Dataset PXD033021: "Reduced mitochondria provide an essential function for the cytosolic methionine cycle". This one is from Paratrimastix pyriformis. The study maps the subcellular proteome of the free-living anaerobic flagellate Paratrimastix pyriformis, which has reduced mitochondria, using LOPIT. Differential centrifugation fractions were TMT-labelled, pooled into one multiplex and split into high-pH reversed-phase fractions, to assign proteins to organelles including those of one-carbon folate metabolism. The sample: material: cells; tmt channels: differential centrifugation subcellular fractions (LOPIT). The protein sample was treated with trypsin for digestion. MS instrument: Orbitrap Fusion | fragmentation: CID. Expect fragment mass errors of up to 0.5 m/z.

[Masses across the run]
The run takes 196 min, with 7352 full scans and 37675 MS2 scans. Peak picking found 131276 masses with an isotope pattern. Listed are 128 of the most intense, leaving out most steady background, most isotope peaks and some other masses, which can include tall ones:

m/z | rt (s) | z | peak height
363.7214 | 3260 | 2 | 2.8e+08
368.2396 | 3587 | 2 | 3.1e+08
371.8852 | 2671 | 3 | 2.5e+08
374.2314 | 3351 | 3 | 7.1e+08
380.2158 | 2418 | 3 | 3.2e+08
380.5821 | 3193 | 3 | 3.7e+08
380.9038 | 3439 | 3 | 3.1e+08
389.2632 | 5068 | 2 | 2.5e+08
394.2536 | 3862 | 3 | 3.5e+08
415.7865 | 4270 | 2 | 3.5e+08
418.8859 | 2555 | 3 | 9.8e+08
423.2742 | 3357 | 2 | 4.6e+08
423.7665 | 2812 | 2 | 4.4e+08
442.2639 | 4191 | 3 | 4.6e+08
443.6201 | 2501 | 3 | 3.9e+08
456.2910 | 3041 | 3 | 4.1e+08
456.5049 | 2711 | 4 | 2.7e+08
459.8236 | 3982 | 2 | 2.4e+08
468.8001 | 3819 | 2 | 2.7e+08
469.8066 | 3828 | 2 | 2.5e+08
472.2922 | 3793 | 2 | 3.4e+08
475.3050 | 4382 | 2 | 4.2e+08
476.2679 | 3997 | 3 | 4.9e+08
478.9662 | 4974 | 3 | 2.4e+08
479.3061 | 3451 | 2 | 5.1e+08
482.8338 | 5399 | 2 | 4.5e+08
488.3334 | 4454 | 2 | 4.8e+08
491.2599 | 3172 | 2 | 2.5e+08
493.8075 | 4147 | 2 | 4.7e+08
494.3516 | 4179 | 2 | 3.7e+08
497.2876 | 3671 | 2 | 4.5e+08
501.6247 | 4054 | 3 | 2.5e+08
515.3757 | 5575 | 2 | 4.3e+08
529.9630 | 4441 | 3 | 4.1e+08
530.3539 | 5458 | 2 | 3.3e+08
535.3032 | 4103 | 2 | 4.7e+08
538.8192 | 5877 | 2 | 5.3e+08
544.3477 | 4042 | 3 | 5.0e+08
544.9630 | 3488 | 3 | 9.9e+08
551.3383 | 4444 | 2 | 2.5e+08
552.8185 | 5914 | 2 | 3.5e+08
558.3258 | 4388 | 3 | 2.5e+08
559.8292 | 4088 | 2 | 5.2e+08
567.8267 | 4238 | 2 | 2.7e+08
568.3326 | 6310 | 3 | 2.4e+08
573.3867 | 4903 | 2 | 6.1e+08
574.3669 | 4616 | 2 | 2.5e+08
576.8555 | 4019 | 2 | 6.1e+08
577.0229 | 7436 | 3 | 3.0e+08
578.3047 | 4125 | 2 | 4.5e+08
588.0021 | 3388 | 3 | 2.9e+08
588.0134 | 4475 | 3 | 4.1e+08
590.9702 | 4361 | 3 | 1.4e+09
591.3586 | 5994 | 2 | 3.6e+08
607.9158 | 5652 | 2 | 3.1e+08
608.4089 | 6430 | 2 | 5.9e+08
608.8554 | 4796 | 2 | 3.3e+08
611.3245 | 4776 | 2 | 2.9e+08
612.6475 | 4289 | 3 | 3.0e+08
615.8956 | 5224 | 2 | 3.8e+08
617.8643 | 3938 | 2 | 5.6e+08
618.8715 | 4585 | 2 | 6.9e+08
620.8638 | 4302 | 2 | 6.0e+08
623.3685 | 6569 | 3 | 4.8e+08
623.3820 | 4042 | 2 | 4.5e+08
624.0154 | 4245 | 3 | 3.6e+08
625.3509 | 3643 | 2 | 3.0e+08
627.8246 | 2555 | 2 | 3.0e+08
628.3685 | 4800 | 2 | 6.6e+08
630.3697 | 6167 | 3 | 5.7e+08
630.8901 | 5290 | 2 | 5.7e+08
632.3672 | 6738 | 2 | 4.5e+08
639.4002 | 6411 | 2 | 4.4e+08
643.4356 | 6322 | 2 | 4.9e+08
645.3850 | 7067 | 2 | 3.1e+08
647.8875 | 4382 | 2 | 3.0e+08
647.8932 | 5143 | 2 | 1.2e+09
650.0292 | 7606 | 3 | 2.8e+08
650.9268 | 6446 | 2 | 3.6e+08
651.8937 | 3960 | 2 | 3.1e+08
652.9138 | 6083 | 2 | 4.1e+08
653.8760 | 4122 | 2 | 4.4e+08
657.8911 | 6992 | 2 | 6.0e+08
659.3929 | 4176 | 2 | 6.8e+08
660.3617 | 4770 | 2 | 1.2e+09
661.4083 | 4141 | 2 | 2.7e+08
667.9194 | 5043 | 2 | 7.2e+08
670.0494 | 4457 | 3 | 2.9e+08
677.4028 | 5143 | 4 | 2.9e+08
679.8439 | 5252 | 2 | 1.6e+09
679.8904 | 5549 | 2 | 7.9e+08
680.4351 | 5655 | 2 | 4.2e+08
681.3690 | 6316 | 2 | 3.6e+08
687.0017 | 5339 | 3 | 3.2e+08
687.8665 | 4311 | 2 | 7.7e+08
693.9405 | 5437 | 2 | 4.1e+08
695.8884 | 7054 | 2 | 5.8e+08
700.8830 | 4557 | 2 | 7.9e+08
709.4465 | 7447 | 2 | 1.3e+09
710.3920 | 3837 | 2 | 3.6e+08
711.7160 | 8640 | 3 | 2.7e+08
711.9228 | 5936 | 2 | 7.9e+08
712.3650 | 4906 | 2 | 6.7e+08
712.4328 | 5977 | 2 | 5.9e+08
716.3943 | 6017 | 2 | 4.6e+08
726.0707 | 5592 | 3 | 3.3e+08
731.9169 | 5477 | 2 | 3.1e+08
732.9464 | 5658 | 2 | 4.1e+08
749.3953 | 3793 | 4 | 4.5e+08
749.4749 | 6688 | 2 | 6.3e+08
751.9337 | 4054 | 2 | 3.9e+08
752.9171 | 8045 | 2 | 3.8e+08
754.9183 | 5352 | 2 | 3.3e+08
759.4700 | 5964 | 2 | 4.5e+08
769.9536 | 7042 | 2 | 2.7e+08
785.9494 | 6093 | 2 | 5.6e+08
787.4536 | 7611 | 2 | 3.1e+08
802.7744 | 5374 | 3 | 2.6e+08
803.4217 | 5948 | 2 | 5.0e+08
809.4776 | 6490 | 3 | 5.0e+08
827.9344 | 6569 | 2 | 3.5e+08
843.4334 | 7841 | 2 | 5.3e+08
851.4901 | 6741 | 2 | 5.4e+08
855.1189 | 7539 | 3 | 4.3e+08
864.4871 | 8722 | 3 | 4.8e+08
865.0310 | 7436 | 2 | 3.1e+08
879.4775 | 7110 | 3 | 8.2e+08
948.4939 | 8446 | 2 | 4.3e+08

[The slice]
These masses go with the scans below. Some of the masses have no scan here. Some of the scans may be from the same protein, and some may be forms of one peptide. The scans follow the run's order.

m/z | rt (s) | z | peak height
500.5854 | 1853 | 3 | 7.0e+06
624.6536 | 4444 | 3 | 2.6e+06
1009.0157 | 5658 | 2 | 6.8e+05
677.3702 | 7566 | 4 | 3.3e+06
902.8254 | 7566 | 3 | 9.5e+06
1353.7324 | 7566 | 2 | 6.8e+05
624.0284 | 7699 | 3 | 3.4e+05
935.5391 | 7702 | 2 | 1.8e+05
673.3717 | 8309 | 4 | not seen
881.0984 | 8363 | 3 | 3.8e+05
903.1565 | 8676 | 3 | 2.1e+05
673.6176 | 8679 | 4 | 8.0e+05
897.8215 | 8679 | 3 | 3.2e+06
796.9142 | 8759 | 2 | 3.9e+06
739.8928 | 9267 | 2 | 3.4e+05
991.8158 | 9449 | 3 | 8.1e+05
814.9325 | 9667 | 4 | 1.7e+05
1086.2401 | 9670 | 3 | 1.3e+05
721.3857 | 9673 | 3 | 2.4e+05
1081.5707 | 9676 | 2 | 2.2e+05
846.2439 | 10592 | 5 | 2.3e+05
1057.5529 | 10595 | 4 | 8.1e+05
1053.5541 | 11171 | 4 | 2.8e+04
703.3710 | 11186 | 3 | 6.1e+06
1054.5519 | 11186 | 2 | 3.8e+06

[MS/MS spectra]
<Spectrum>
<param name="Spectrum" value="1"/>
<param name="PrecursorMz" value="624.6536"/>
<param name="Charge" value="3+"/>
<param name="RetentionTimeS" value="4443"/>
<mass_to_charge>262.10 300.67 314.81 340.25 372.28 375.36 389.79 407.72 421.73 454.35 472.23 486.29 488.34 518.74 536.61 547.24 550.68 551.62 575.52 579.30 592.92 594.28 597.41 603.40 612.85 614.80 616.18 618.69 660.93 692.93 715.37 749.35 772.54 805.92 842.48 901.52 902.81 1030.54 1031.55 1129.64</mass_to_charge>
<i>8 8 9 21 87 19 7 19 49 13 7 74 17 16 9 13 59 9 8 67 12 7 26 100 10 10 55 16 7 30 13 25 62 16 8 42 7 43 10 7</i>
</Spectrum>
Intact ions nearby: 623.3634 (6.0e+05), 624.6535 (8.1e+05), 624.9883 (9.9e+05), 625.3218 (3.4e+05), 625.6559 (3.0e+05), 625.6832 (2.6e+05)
Best hit: (tmt)-M(ox)GGHDVEEGVQILSR [99%]
From: Acetyl-CoA synthetase (PAPYR_1269, A0ABQ8UX06)
What each peak is:
m/z 262.10: y2
m/z 375.36: y3
m/z 488.34: y4
m/z 616.18: y5
m/z 715.37: y6
m/z 772.54: y7
m/z 901.52: y8
m/z 1030.54: y9
m/z 1129.64: y10
m/z 314.81: b4²⁺
m/z 372.28: b5²⁺
m/z 842.48: b6
m/z 421.73: b6²⁺
m/z 486.29: b7²⁺
m/z 550.68: b8²⁺
m/z 579.30: b9²⁺
m/z 692.93: b11²⁺
m/z 749.35: b12²⁺
m/z 805.92: b13²⁺
m/z 618.69: p-H2O³⁺
m/z 1031.55: y9 iso1

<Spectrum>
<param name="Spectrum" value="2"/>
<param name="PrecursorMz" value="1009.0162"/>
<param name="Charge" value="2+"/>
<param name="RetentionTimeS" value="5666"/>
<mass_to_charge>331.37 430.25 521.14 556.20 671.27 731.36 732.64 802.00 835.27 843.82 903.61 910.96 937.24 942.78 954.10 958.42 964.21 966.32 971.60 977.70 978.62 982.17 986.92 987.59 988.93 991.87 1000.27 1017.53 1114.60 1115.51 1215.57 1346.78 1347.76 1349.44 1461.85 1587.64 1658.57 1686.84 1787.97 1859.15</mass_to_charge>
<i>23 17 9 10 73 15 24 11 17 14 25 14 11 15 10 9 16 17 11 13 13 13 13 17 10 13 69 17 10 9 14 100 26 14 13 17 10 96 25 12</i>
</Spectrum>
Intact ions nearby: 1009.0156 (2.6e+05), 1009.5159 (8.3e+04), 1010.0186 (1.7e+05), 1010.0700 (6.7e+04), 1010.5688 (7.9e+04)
Best hit: (tmt)-TPQDMTNPTATAEAIAR [99%]
From: Acetyl-CoA synthetase (PAPYR_1269, A0ABQ8UX06)
What each peak is:
m/z 430.25: y4
m/z 731.36: y7
m/z 1346.78: y13
m/z 1461.85: y14
m/z 1686.84: y16
m/z 843.82: y16²⁺
m/z 331.37: b1
m/z 556.20: b3
m/z 671.27: b4
m/z 1017.53: b7
m/z 1587.64: b13
m/z 1658.57: b14
m/z 903.61: y9 or b6
m/z 1114.60: y11 or b8
m/z 1215.57: y12 or b9
m/z 1000.27: p-H2O²⁺
m/z 1347.76: y13 iso1

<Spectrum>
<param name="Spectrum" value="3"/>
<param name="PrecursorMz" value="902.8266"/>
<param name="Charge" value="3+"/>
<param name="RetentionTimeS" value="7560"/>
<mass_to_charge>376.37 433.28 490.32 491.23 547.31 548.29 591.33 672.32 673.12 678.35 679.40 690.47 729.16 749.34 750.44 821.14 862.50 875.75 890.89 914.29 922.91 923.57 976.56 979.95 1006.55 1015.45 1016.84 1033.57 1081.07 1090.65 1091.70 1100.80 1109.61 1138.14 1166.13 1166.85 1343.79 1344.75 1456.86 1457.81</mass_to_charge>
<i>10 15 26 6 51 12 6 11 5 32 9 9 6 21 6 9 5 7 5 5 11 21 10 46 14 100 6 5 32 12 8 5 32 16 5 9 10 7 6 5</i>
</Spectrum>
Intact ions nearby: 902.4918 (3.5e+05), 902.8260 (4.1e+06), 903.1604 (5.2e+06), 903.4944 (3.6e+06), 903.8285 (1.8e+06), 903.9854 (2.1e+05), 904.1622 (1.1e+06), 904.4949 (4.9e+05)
Best hit: (tmt)-M(ox)TIVTNAGGPGVLTTDALAMGGGK(tmt) [99%]
From: Acetyl-CoA synthetase (PAPYR_1269, A0ABQ8UX06)
What each peak is:
m/z 376.37: y1
m/z 433.28: y2
m/z 490.32: y3
m/z 547.31: y4
m/z 678.35: y5
m/z 749.34: y6
m/z 862.50: y7
m/z 591.33: b3
m/z 690.47: b4
m/z 976.56: b7
m/z 1033.57: b8
m/z 1090.65: b9
m/z 1343.79: b12
m/z 1456.86: b13
m/z 729.16: b13²⁺
m/z 922.91: b17²⁺
m/z 979.95: b18²⁺
m/z 1015.45: b19²⁺
m/z 821.14: b15-H2O²⁺
m/z 672.32: b12²⁺ or b4-H2O
m/z 491.23: y3 iso1
m/z 548.29: y4 iso1
m/z 679.40: y5 iso1
m/z 750.44: y6 iso1
m/z 1091.70: b9 iso1
m/z 1344.75: b12 iso1
m/z 1457.81: b13 iso1

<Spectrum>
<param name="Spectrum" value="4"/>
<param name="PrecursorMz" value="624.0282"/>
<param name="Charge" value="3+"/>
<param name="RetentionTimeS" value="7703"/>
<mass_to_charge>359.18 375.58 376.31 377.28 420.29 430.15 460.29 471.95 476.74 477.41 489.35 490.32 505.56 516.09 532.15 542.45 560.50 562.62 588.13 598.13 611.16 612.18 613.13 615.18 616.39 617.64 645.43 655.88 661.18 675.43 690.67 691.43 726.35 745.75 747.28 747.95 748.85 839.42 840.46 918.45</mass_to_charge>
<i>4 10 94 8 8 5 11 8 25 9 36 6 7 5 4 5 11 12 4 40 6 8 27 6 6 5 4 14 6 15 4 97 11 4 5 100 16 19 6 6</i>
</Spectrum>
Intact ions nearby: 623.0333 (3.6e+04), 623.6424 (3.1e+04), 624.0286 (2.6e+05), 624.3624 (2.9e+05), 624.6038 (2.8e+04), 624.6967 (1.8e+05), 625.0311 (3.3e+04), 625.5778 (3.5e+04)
Best hit: (tmt)-ANPVDILGDADAIK(tmt) [99%]
From: Acetyl-CoA synthetase (PAPYR_1269, A0ABQ8UX06)
What each peak is:
m/z 376.31: y1
m/z 489.35: y2
m/z 560.50: y3
m/z 675.43: y4
m/z 918.45: y7
m/z 726.35: b5
m/z 839.42: b6
m/z 476.74: b7²⁺
m/z 562.62: b9²⁺
m/z 598.13: b10²⁺
m/z 655.88: b11²⁺
m/z 691.43: b12²⁺
m/z 747.95: b13²⁺
m/z 542.45: y3-H2O
m/z 377.28: y1 iso1
m/z 490.32: y2 iso1
m/z 840.46: b6 iso1

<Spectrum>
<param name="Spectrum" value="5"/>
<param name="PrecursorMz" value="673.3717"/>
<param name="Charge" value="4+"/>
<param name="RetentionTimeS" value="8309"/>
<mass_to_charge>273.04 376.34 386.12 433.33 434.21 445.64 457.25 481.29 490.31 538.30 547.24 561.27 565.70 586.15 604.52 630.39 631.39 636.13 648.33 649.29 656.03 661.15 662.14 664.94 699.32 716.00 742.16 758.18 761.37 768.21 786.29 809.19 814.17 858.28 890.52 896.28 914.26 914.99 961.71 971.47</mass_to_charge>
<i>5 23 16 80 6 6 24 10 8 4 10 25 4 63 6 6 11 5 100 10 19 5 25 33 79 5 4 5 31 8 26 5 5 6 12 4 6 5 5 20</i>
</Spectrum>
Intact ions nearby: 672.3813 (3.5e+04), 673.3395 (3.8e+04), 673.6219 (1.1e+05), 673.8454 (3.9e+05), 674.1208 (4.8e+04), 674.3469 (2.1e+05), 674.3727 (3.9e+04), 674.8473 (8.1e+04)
Compared with scan 3, this peptide measures about 16.00 Da lighter. The peaks in common include scan 3's y1, y2, y3 and y4. Shifted by that mass, divided by the ion's charge: scan 3's b17²⁺ to 914.99, b18²⁺ to 971.47.
Best hit: (tmt)-MTIVTNAGGPGVLTTDALAMGGGK(tmt) [60%]
From: Acetyl-CoA synthetase (PAPYR_1269, A0ABQ8UX06), if the peptide is right
What each peak is:
m/z 376.34: y1
m/z 433.33: y2
m/z 490.31: y3
m/z 547.24: y4
m/z 809.19: y15²⁺
m/z 914.99: b17²⁺
m/z 971.47: b18²⁺

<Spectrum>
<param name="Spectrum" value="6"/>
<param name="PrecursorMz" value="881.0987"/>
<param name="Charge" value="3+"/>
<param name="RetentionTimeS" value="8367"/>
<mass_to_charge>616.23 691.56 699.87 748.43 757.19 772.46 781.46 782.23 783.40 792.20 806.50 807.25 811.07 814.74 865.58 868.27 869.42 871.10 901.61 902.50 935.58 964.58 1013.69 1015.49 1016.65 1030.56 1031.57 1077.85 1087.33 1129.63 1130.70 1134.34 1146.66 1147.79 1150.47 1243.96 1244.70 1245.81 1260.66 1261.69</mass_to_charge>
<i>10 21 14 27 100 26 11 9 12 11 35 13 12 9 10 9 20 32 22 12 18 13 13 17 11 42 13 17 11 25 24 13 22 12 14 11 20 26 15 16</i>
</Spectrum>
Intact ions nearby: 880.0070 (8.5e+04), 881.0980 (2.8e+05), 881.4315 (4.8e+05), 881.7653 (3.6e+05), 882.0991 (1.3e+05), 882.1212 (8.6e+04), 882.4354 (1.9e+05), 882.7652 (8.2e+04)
Against scan 1, this peptide measures about 769.34 Da heavier. The peaks in common include scan 1's y7, y8, y9 and y10. Moved by the same mass, divided by the ion's charge: scan 1's b5²⁺ to 757.19 (b11²⁺ here), b6²⁺ to 806.50 (b12²⁺ here), b7²⁺ to 871.10 (b13²⁺ here), b8²⁺ to 935.58 (b14²⁺ here), b11²⁺ to 1077.85 (b17²⁺ here).
Best hit: (tmt)-LFMC(cam)SFMGGHDVEEGVQILSR [99%]
From: Acetyl-CoA synthetase (PAPYR_1269, A0ABQ8UX06)
What each peak is:
m/z 772.46: y7
m/z 901.61: y8
m/z 1030.56: y9
m/z 1129.63: y10
m/z 1244.70: y11
m/z 691.56: y12²⁺
m/z 748.43: y14²⁺
m/z 781.46: b4
m/z 1015.49: b6
m/z 1146.66: b7
m/z 1260.66: b9
m/z 757.19: b11²⁺
m/z 806.50: b12²⁺
m/z 871.10: b13²⁺
m/z 935.58: b14²⁺
m/z 1013.69: b16²⁺
m/z 1077.85: b17²⁺
m/z 1134.34: b18²⁺
m/z 902.50: y8 iso1
m/z 1016.65: b6 iso1
m/z 1031.57: y9 iso1
m/z 1147.79: b7 iso1

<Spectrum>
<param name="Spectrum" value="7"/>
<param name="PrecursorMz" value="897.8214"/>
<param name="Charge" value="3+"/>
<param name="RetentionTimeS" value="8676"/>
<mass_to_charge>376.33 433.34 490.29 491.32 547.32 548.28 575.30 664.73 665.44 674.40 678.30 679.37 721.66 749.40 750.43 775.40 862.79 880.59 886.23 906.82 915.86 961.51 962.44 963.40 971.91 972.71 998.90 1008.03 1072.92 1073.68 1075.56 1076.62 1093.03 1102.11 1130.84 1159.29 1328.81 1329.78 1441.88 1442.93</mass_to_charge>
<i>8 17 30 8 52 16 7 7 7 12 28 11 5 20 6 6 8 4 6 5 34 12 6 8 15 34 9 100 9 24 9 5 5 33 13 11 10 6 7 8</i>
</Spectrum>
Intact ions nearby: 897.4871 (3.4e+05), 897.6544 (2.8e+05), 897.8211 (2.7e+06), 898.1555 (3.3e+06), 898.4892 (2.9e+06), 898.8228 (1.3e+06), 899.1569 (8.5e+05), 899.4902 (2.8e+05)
Relative to scan 3, the neutral mass is about 15.02 Da lighter. Recurring here: that scan's y1, y2, y3, y4, y5 and y6. Moved by the same mass, divided by the ion's charge: scan 3's b7 to 961.51, b9 to 1075.56, b12 to 1328.81, b13 to 1441.88, b13²⁺ to 721.66.
Best hit: (tmt)-MTIVTN(deam)AGGPGVLTTDALAMGGGK(tmt) [95%]
From: Acetyl-CoA synthetase (PAPYR_1269, A0ABQ8UX06)
What each peak is:
m/z 376.33: y1
m/z 433.34: y2
m/z 490.29: y3
m/z 547.32: y4
m/z 678.30: y5
m/z 749.40: y6
m/z 575.30: b3
m/z 674.40: b4
m/z 775.40: b5
m/z 961.51: b7
m/z 1075.56: b9
m/z 1328.81: b12
m/z 664.73: b12²⁺
m/z 1441.88: b13
m/z 721.66: b13²⁺
m/z 915.86: b17²⁺
m/z 971.91: b18²⁺
m/z 1008.03: b19²⁺
m/z 1072.92: b20²⁺
m/z 491.32: y3 iso1
m/z 548.28: y4 iso1
m/z 679.37: y5 iso1
m/z 750.43: y6 iso1
m/z 962.44: b7 iso1
m/z 1076.62: b9 iso1
m/z 1329.78: b12 iso1

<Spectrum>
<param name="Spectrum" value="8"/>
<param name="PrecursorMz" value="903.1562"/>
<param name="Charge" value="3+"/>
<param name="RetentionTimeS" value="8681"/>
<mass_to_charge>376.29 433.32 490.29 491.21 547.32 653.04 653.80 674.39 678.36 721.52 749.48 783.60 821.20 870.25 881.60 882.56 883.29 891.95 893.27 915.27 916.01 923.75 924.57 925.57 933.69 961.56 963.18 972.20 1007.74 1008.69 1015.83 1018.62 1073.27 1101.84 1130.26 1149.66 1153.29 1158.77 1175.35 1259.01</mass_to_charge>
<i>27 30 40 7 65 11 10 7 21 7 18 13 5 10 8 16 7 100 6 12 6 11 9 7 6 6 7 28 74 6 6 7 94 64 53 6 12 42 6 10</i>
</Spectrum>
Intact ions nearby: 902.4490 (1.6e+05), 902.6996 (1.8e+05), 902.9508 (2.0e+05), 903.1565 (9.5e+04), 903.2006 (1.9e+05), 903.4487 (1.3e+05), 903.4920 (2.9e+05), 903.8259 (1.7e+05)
Relative to scan 3, the neutral mass is about 0.99 Da heavier. The peaks in common include that scan's b19²⁺, y1, y2, y3, y4, y5 and y6.
Best hit: (tmt)-M(ox)TIVTN(deam)AGGPGVLTTDALAMGGGK(tmt) [50%]; (tmt)-MTIVTN(deam)AGGP(ox)GVLTTDALAMGGGK(tmt) [20%]; (tmt)-MTIVTN(deam)AGGPGVLTTDALAM(ox)GGGK(tmt) [5%]
From: Acetyl-CoA synthetase (PAPYR_1269, A0ABQ8UX06), if the peptide is right
What each peak is under the best match:
m/z 376.29: y1
m/z 433.32: y2
m/z 490.29: y3
m/z 547.32: y4
m/z 678.36: y5
m/z 749.48: y6
m/z 933.69: y8
m/z 1149.66: y10
m/z 923.75: b17²⁺
m/z 1015.83: b19²⁺
m/z 491.21: y3 iso1

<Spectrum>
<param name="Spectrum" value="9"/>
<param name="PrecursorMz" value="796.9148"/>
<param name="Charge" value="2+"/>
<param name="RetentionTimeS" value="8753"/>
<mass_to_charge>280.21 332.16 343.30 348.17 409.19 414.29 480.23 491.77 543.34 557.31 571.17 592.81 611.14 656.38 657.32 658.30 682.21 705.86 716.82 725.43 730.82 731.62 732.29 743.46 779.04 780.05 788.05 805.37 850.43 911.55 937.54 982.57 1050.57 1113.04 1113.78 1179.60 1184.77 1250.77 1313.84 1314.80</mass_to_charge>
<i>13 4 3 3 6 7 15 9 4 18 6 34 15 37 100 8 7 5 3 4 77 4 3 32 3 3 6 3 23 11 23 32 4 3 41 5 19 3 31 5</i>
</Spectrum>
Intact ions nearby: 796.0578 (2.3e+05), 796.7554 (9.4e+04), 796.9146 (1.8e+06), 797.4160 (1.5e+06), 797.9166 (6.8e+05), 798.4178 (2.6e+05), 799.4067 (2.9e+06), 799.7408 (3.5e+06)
Best hit: (tmt)-LAEISPAAMAEFN [99%]
From: Acetyl-CoA synthetase (PAPYR_1269, A0ABQ8UX06)
What each peak is:
m/z 280.21: y2
m/z 409.19: y3
m/z 480.23: y4
m/z 611.14: y5
m/z 682.21: y6
m/z 850.43: y8
m/z 937.54: y9
m/z 1050.57: y10
m/z 1179.60: y11
m/z 343.30: b1
m/z 414.29: b2
m/z 543.34: b3
m/z 656.38: b4
m/z 743.46: b5
m/z 911.55: b7
m/z 982.57: b8
m/z 1113.78: b9
m/z 1184.77: b10
m/z 1313.84: b11
m/z 725.43: b5-H2O
m/z 788.05: p-H2O²⁺
m/z 1314.80: b11 iso1

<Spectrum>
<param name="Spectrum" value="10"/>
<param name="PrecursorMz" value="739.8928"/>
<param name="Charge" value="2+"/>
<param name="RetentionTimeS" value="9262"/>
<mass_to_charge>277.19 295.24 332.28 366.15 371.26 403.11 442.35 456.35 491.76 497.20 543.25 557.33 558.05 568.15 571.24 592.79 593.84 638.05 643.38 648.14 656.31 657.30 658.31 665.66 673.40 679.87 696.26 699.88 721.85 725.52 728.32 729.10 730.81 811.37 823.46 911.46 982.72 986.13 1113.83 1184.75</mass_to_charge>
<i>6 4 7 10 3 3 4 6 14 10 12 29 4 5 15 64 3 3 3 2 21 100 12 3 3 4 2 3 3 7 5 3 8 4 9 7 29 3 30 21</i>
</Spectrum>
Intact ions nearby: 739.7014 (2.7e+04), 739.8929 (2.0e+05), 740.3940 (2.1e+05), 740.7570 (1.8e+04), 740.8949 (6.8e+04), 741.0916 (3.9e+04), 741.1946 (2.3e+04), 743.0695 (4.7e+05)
Relative to scan 9, the neutral mass is about 114.04 Da lighter. Shared peaks include that scan's b3, b4, b7, b8, b9 and b10. Shifted by that mass: scan 9's y3 to 295.24 (y2 here), y4 to 366.15 (y3 here), y5 to 497.20 (y4 here), y6 to 568.15 (y5 here), y9 to 823.46 (y8 here).
Best hit: (tmt)-LAEISPAAMAEF [99%]
From: Acetyl-CoA synthetase (PAPYR_1269, A0ABQ8UX06)
What each peak is:
m/z 295.24: y2
m/z 366.15: y3
m/z 497.20: y4
m/z 568.15: y5
m/z 823.46: y8
m/z 543.25: b3
m/z 656.31: b4
m/z 911.46: b7
m/z 982.72: b8
m/z 1113.83: b9
m/z 1184.75: b10
m/z 277.19: y2-H2O
m/z 725.52: b5-H2O
m/z 730.81: p-H2O²⁺

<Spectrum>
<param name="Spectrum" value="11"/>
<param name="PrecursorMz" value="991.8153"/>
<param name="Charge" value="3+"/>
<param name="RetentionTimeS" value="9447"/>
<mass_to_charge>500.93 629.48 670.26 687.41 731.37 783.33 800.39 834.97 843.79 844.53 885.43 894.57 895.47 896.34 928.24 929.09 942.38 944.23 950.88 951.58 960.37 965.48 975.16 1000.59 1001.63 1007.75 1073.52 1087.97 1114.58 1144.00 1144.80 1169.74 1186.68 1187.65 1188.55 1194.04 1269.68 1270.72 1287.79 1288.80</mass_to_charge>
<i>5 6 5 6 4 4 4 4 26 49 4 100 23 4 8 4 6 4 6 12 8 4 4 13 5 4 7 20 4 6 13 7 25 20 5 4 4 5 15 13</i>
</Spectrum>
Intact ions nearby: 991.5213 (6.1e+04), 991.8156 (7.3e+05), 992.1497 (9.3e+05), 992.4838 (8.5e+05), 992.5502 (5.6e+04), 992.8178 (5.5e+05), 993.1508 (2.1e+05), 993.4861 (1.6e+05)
Best hit: DANTDAVLC(cam)ILTPQDMTNPTATAEAIAR [90%]
From: Acetyl-CoA synthetase (PAPYR_1269, A0ABQ8UX06)
What each peak is:
m/z 1000.59: y10
m/z 500.93: y10²⁺
m/z 1114.58: y11
m/z 843.79: y16²⁺
m/z 894.57: y17²⁺
m/z 1007.75: y19²⁺
m/z 1087.97: y20²⁺
m/z 687.41: b7
m/z 800.39: b8
m/z 960.37: b9
m/z 1073.52: b10
m/z 1186.68: b11
m/z 1287.79: b12
m/z 834.97: y16-H2O²⁺
m/z 670.26: b7-NH3
m/z 783.33: b8-NH3
m/z 1269.68: b12-H2O
m/z 1270.72: b12-NH3
m/z 1001.63: y10 iso1
m/z 1187.65: b11 iso1
m/z 1288.80: b12 iso1

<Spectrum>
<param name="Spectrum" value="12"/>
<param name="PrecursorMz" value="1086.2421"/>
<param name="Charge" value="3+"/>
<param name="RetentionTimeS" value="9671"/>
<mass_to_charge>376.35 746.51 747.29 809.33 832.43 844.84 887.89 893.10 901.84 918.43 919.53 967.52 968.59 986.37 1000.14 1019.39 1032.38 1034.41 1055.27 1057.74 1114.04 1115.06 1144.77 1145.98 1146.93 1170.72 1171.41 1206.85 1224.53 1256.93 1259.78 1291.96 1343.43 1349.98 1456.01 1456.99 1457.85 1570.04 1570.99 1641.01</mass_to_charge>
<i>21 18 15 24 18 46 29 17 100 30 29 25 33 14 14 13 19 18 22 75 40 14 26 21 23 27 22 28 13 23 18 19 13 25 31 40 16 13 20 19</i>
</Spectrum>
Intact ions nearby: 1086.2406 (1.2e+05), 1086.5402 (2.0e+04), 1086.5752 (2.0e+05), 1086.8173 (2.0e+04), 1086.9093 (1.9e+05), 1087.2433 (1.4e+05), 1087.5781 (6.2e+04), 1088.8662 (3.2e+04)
Best hit: (tmt)-EFNSFLPAAWSHANPVDILGDADAIK(tmt) [90%]
From: Acetyl-CoA synthetase (PAPYR_1269, A0ABQ8UX06)
What each peak is:
m/z 376.35: y1
m/z 746.51: y5
m/z 918.43: y7
m/z 1144.77: y9
m/z 1259.78: y10
m/z 1456.01: y12
m/z 1570.04: y13
m/z 1641.01: y14
m/z 967.52: b6
m/z 1206.85: b9
m/z 809.33: b12²⁺
m/z 844.84: b13²⁺
m/z 901.84: b14²⁺
m/z 1114.04: b18²⁺
m/z 1291.96: b22²⁺

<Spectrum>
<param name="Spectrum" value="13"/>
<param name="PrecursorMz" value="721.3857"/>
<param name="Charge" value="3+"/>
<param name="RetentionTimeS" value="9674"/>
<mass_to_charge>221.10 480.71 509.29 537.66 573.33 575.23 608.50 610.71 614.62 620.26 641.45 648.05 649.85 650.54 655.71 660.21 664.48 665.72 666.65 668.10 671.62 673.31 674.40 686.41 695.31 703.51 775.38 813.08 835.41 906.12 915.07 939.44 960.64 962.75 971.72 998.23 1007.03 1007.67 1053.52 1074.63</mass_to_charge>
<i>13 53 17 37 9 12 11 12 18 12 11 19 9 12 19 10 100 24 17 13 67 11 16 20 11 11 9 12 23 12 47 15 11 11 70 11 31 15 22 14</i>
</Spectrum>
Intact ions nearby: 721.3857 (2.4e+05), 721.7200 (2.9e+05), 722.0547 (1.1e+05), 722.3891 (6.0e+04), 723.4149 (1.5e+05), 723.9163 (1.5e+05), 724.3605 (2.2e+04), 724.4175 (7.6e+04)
Relative to scan 7, the neutral mass is about 529.31 Da lighter. The peaks in common include scan 7's b3, b4, b5, b12²⁺ and b18²⁺.
Best hit: (tmt)-MTIVTNAGGPGVLTTDALAM [90%]
From: Acetyl-CoA synthetase (PAPYR_1269, A0ABQ8UX06)
What each peak is:
m/z 221.10: y2
m/z 835.41: y8
m/z 575.23: b3
m/z 674.40: b4
m/z 775.38: b5
m/z 960.64: b7
m/z 480.71: b7²⁺
m/z 1074.63: b9
m/z 664.48: b12²⁺
m/z 915.07: b17²⁺
m/z 971.72: b18²⁺
m/z 1007.03: b19²⁺
m/z 813.08: b15-H2O²⁺
m/z 906.12: b17-H2O²⁺
m/z 962.75: b18-H2O²⁺
m/z 998.23: b19-H2O²⁺

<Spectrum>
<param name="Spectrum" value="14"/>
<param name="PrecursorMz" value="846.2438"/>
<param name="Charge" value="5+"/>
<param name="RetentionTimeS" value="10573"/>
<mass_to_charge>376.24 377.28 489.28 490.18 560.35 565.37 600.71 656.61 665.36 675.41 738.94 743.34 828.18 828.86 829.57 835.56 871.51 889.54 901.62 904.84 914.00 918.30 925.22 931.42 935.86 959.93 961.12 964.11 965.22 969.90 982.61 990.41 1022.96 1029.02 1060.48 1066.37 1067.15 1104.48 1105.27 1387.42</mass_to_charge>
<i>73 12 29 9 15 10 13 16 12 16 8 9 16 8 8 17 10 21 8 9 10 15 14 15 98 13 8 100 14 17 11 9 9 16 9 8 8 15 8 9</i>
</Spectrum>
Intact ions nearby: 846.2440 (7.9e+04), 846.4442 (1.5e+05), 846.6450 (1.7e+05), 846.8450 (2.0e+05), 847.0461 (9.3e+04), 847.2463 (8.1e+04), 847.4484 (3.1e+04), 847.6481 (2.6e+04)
Relative to scan 4, this peptide measures about 2357.12 Da heavier. Recurring here: scan 4's y1, y2, y3 and y4.
Best hit: (tmt)-LAEISPAAM(ox)AEFNSFLPAAWSHANPVDILGDADAIK(tmt) [90%]
From: Acetyl-CoA synthetase (PAPYR_1269, A0ABQ8UX06)
What each peak is:
m/z 376.24: y1
m/z 489.28: y2
m/z 560.35: y3
m/z 675.41: y4
m/z 889.54: y15²⁺
m/z 743.34: b5
m/z 982.61: b8
m/z 565.37: b9²⁺
m/z 665.36: b11²⁺
m/z 738.94: b12²⁺
m/z 901.62: y7-NH3
m/z 377.28: y1 iso1
m/z 490.18: y2 iso1

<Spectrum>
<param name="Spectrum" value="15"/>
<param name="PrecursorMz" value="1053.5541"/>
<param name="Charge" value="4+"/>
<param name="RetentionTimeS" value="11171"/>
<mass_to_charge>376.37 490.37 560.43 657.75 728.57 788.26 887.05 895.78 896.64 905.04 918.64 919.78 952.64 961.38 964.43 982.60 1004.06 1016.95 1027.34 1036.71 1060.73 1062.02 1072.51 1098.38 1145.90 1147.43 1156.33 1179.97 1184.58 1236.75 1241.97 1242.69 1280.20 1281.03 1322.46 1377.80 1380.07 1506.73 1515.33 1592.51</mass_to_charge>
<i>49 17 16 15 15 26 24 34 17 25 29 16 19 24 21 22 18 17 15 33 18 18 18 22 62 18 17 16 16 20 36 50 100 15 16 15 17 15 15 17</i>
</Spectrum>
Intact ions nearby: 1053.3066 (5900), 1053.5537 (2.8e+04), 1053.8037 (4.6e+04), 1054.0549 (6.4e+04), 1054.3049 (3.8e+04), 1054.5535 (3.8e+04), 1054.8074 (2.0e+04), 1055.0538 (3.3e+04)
Against scan 14, this peptide measures about 16.00 Da lighter. Shared peaks include that scan's b8, y1 and y3.
Best hit: (tmt)-LAEISPAAMAEFNSFLPAAWSHANPVDILGDADAIK(tmt) [60%]
From: Acetyl-CoA synthetase (PAPYR_1269, A0ABQ8UX06), if the peptide is right
What each peak is:
m/z 376.37: y1
m/z 560.43: y3
m/z 918.64: y7
m/z 1062.02: y18²⁺
m/z 1145.90: y20²⁺
m/z 982.60: b8
m/z 1184.58: b10
m/z 788.26: b13²⁺
m/z 905.04: b15²⁺
m/z 1242.69: y10-NH3
m/z 1036.71: b18-H2O²⁺
m/z 728.57: y12²⁺ or y5-H2O
m/z 919.78: y7 iso1

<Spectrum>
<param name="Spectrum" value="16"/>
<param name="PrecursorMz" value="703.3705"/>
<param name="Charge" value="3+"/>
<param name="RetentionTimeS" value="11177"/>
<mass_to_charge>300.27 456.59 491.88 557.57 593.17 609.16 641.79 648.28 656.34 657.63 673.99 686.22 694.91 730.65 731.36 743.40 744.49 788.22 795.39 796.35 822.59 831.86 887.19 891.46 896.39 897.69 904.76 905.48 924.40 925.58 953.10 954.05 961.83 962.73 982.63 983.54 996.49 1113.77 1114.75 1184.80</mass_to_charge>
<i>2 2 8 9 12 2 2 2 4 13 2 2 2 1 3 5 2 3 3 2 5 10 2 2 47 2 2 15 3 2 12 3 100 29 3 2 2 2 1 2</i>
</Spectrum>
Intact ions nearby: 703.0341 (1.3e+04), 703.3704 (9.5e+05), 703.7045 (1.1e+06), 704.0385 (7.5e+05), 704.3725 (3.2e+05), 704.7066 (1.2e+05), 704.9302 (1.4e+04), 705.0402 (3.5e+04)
Against scan 9, the neutral mass is about 515.27 Da heavier. Recurring here: scan 9's b4, b5, b8 and b9. Moved by the same mass: scan 9's y2 to 795.39 (y7 here), y3 to 924.40 (y8 here).
Best hit: (tmt)-LAEISPAAMAEFNSFLPA [90%]
From: Acetyl-CoA synthetase (PAPYR_1269, A0ABQ8UX06)
What each peak is:
m/z 648.28: y6
m/z 795.39: y7
m/z 924.40: y8
m/z 656.34: b4
m/z 743.40: b5
m/z 982.63: b8
m/z 491.88: b8²⁺
m/z 1113.77: b9
m/z 557.57: b9²⁺
m/z 593.17: b10²⁺
m/z 657.63: b11²⁺
m/z 731.36: b12²⁺
m/z 831.86: b14²⁺
m/z 961.83: b16²⁺
m/z 896.39: b15-H2O²⁺
m/z 744.49: b5 iso1
m/z 796.35: y7 iso1
m/z 925.58: y8 iso1
m/z 983.54: b8 iso1
m/z 1114.75: b9 iso1

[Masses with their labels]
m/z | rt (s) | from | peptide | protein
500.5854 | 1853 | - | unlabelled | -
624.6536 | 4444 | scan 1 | (tmt)-M(ox)GGHDVEEGVQILSR | Acetyl-CoA synthetase (A0ABQ8UX06)
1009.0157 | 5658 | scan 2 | (tmt)-TPQDMTNPTATAEAIAR | Acetyl-CoA synthetase (A0ABQ8UX06)
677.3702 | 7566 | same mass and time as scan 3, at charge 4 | (tmt)-M(ox)TIVTNAGGPGVLTTDALAMGGGK(tmt) | Acetyl-CoA synthetase (A0ABQ8UX06)
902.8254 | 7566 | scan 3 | (tmt)-M(ox)TIVTNAGGPGVLTTDALAMGGGK(tmt) | Acetyl-CoA synthetase (A0ABQ8UX06)
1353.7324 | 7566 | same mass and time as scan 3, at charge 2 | (tmt)-M(ox)TIVTNAGGPGVLTTDALAMGGGK(tmt) | Acetyl-CoA synthetase (A0ABQ8UX06)
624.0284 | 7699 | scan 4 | (tmt)-ANPVDILGDADAIK(tmt) | Acetyl-CoA synthetase (A0ABQ8UX06)
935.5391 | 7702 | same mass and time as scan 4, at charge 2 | (tmt)-ANPVDILGDADAIK(tmt) | Acetyl-CoA synthetase (A0ABQ8UX06)
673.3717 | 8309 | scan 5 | (tmt)-MTIVTNAGGPGVLTTDALAMGGGK(tmt) (uncertain) | Acetyl-CoA synthetase (A0ABQ8UX06), if the peptide is right
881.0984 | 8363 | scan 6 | (tmt)-LFMC(cam)SFMGGHDVEEGVQILSR | Acetyl-CoA synthetase (A0ABQ8UX06)
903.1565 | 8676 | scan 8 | (tmt)-M(ox)TIVTN(deam)AGGPGVLTTDALAMGGGK(tmt) (uncertain) | Acetyl-CoA synthetase (A0ABQ8UX06), if the peptide is right
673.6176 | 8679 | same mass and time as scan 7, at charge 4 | (tmt)-MTIVTN(deam)AGGPGVLTTDALAMGGGK(tmt) | Acetyl-CoA synthetase (A0ABQ8UX06)
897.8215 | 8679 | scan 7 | (tmt)-MTIVTN(deam)AGGPGVLTTDALAMGGGK(tmt) | Acetyl-CoA synthetase (A0ABQ8UX06)
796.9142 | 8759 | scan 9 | (tmt)-LAEISPAAMAEFN | Acetyl-CoA synthetase (A0ABQ8UX06)
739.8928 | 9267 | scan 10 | (tmt)-LAEISPAAMAEF | Acetyl-CoA synthetase (A0ABQ8UX06)
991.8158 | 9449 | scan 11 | DANTDAVLC(cam)ILTPQDMTNPTATAEAIAR | Acetyl-CoA synthetase (A0ABQ8UX06)
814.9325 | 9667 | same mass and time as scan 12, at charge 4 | (tmt)-EFNSFLPAAWSHANPVDILGDADAIK(tmt) | Acetyl-CoA synthetase (A0ABQ8UX06)
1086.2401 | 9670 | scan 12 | (tmt)-EFNSFLPAAWSHANPVDILGDADAIK(tmt) | Acetyl-CoA synthetase (A0ABQ8UX06)
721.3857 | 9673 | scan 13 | (tmt)-MTIVTNAGGPGVLTTDALAM | Acetyl-CoA synthetase (A0ABQ8UX06)
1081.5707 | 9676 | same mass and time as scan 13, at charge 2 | (tmt)-MTIVTNAGGPGVLTTDALAM | Acetyl-CoA synthetase (A0ABQ8UX06)
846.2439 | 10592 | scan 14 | (tmt)-LAEISPAAM(ox)AEFNSFLPAAWSHANPVDILGDADAIK(tmt) | Acetyl-CoA synthetase (A0ABQ8UX06)
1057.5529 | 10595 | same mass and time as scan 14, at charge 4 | (tmt)-LAEISPAAM(ox)AEFNSFLPAAWSHANPVDILGDADAIK(tmt) | Acetyl-CoA synthetase (A0ABQ8UX06)
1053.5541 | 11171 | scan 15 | (tmt)-LAEISPAAMAEFNSFLPAAWSHANPVDILGDADAIK(tmt) (uncertain) | Acetyl-CoA synthetase (A0ABQ8UX06), if the peptide is right
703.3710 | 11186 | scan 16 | (tmt)-LAEISPAAMAEFNSFLPA | Acetyl-CoA synthetase (A0ABQ8UX06)
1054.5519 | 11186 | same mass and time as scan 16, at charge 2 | (tmt)-LAEISPAAMAEFNSFLPA | Acetyl-CoA synthetase (A0ABQ8UX06)

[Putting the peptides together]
- Scans 1, 2, 3, 4, 6, 7, 9, 10, 11, 12, 13, 14 and 16: 12 peptides of Acetyl-CoA synthetase (PAPYR_1269, A0ABQ8UX06). These scans cover residues 433-492, 503-530 and 541-561 of its 862 residues. Scans 5, 8 and 15 may belong here too.